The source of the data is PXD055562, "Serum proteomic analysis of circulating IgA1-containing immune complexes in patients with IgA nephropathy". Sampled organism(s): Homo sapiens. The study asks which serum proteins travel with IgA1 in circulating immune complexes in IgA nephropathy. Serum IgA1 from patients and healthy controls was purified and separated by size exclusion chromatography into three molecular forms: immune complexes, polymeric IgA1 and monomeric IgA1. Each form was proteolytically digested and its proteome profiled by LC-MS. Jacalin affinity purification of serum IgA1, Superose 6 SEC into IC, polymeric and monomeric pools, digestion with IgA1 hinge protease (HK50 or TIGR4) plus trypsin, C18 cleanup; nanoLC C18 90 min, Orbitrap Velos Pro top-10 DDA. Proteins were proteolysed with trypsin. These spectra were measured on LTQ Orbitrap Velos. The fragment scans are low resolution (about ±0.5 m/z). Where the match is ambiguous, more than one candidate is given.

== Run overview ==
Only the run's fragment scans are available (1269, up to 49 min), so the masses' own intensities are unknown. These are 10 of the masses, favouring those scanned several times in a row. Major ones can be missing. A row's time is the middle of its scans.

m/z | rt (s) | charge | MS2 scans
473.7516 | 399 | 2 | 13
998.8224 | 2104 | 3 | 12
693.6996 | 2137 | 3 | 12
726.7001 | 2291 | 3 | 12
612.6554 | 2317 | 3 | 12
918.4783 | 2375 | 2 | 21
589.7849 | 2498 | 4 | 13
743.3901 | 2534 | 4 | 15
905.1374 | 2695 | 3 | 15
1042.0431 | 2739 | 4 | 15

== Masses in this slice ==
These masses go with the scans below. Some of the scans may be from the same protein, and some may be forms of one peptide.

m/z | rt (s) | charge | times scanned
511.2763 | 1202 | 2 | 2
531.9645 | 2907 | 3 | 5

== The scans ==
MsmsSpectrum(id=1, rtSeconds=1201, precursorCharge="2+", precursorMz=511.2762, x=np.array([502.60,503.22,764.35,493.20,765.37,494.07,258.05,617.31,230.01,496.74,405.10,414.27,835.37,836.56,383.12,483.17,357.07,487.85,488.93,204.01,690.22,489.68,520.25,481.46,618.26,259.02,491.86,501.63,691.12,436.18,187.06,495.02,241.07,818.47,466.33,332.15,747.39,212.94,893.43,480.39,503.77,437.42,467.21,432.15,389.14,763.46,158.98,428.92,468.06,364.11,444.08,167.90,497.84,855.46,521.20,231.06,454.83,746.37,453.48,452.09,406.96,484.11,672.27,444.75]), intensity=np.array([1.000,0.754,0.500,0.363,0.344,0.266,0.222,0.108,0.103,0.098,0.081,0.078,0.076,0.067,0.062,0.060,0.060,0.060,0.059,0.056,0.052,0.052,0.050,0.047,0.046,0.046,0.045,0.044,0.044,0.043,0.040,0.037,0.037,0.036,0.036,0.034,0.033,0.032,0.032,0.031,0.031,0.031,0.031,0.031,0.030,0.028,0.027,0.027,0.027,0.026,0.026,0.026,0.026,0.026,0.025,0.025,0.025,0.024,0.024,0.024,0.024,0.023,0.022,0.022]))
Assigned peaks: 187.06 -> y2-NH3+, 204.01 -> y2+, 230.01 -> a2+, 258.05 -> b2+, 332.15 -> y3+, 405.10 -> b3+, 502.60 -> parent-H2O++, 503.22 -> parent-NH3++, 520.25 -> b4+, 617.31 -> y6+, 618.26 -> y6+ M+1, 672.27 -> b6-H2O+, 690.22 -> b6+, 746.37 -> y7-H2O+, 764.35 -> y7+, 835.37 -> y8+
Proposed sequence: WAFDAVKGK - near certain

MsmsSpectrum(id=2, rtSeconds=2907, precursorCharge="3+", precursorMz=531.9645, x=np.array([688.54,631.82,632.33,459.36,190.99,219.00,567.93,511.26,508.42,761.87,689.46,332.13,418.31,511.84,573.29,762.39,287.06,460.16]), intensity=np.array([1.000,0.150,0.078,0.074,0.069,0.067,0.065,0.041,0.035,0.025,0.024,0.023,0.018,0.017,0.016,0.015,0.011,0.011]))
Assigned peaks: 190.99 -> a2+, 219.00 -> b2+, 459.36 -> y12+++, 508.42 -> y13+++, 511.26 -> y9++, 567.93 -> y10++, 573.29 -> b5+, 631.82 -> y11++ or b11++, 688.54 -> y12++, 761.87 -> y13++
Proposed sequence: AFIQLWAFDAVKGK - very likely

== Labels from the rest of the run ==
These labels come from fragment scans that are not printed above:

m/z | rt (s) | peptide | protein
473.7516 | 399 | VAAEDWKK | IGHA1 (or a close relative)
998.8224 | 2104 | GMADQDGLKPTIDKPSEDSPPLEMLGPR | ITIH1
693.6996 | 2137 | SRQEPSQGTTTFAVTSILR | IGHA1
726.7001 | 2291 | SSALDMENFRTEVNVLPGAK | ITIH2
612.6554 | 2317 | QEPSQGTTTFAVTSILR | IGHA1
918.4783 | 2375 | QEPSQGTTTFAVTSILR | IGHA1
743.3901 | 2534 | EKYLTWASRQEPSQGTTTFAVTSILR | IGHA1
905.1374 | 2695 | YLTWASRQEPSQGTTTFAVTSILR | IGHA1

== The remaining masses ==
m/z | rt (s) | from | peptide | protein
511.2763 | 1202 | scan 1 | WAFDAVKGK | AMBP
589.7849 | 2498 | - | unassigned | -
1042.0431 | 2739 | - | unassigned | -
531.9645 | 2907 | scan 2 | AFIQLWAFDAVKGK | AMBP

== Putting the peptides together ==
- Scans 1 and 2: 2 peptides of Protein AMBP (AMBP, P02760). These scans cover residues 298-311 of its 352 residues.